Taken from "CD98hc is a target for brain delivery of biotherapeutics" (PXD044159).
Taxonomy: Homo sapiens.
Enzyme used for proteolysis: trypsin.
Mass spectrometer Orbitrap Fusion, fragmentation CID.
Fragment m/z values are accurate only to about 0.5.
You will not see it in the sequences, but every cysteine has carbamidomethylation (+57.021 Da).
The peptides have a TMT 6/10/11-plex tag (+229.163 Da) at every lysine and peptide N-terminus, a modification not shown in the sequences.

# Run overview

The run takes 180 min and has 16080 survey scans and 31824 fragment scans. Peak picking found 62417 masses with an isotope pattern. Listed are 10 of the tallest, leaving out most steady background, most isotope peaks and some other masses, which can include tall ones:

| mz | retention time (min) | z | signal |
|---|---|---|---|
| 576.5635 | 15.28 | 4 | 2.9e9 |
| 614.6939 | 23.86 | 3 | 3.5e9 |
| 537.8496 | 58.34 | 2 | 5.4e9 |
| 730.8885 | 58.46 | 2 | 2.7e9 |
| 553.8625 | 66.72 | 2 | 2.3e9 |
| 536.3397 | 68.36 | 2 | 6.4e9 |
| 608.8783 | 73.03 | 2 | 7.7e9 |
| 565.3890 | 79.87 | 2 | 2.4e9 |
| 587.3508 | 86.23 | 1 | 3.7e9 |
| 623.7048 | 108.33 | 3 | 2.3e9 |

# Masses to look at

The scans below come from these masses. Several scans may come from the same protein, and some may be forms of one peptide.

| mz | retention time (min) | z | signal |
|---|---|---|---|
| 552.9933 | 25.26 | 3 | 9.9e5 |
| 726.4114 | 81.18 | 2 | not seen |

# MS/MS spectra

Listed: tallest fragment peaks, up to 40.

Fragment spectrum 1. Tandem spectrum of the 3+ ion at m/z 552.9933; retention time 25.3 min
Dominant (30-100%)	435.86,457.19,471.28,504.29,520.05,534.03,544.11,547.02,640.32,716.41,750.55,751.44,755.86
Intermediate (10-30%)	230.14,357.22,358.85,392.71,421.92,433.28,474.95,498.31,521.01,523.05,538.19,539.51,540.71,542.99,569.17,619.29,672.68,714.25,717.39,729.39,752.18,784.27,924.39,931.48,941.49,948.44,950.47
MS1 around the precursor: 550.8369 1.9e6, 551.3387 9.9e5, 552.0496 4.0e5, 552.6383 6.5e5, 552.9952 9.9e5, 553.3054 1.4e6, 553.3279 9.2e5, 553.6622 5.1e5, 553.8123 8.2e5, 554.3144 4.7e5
Leading candidate: MRPQQAPVSGK
Certainty: confident, 99%
Annotation:
mz,ion
433.28,y_2
619.29,y_4
716.41,y_5
358.85,y_5++
435.86,b_5++
941.49,b_6
471.28,b_6++
569.17,b_8++
520.05,b_7++ or y_3
547.02,parent-H2O+++
717.39,y_5 iso1

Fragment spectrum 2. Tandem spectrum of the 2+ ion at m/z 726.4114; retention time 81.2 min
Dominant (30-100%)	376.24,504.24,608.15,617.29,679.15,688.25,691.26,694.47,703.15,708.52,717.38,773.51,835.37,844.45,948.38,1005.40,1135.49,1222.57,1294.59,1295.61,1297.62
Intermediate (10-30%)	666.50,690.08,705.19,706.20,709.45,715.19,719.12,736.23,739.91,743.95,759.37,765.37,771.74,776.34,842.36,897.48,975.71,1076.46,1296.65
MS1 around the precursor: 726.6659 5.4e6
Leading candidate: SCMAGVLGAK
Certainty: confident, 99%
Annotation:
mz,ion
376.24,y_1
504.24,y_3
617.29,y_4
773.51,y_6
844.45,y_7
1135.49,y_9
608.15,b_3
679.15,b_4
736.23,b_5
835.37,b_6
948.38,b_7
1005.40,b_8
1076.46,b_9
717.38,parent-H2O++

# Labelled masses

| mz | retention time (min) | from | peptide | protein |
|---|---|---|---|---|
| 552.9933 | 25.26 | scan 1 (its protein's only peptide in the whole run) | MRPQQAPVSGK | GOLGA7 (rests on one peptide) |
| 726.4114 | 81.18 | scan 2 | SCMAGVLGAK | FBLN2 |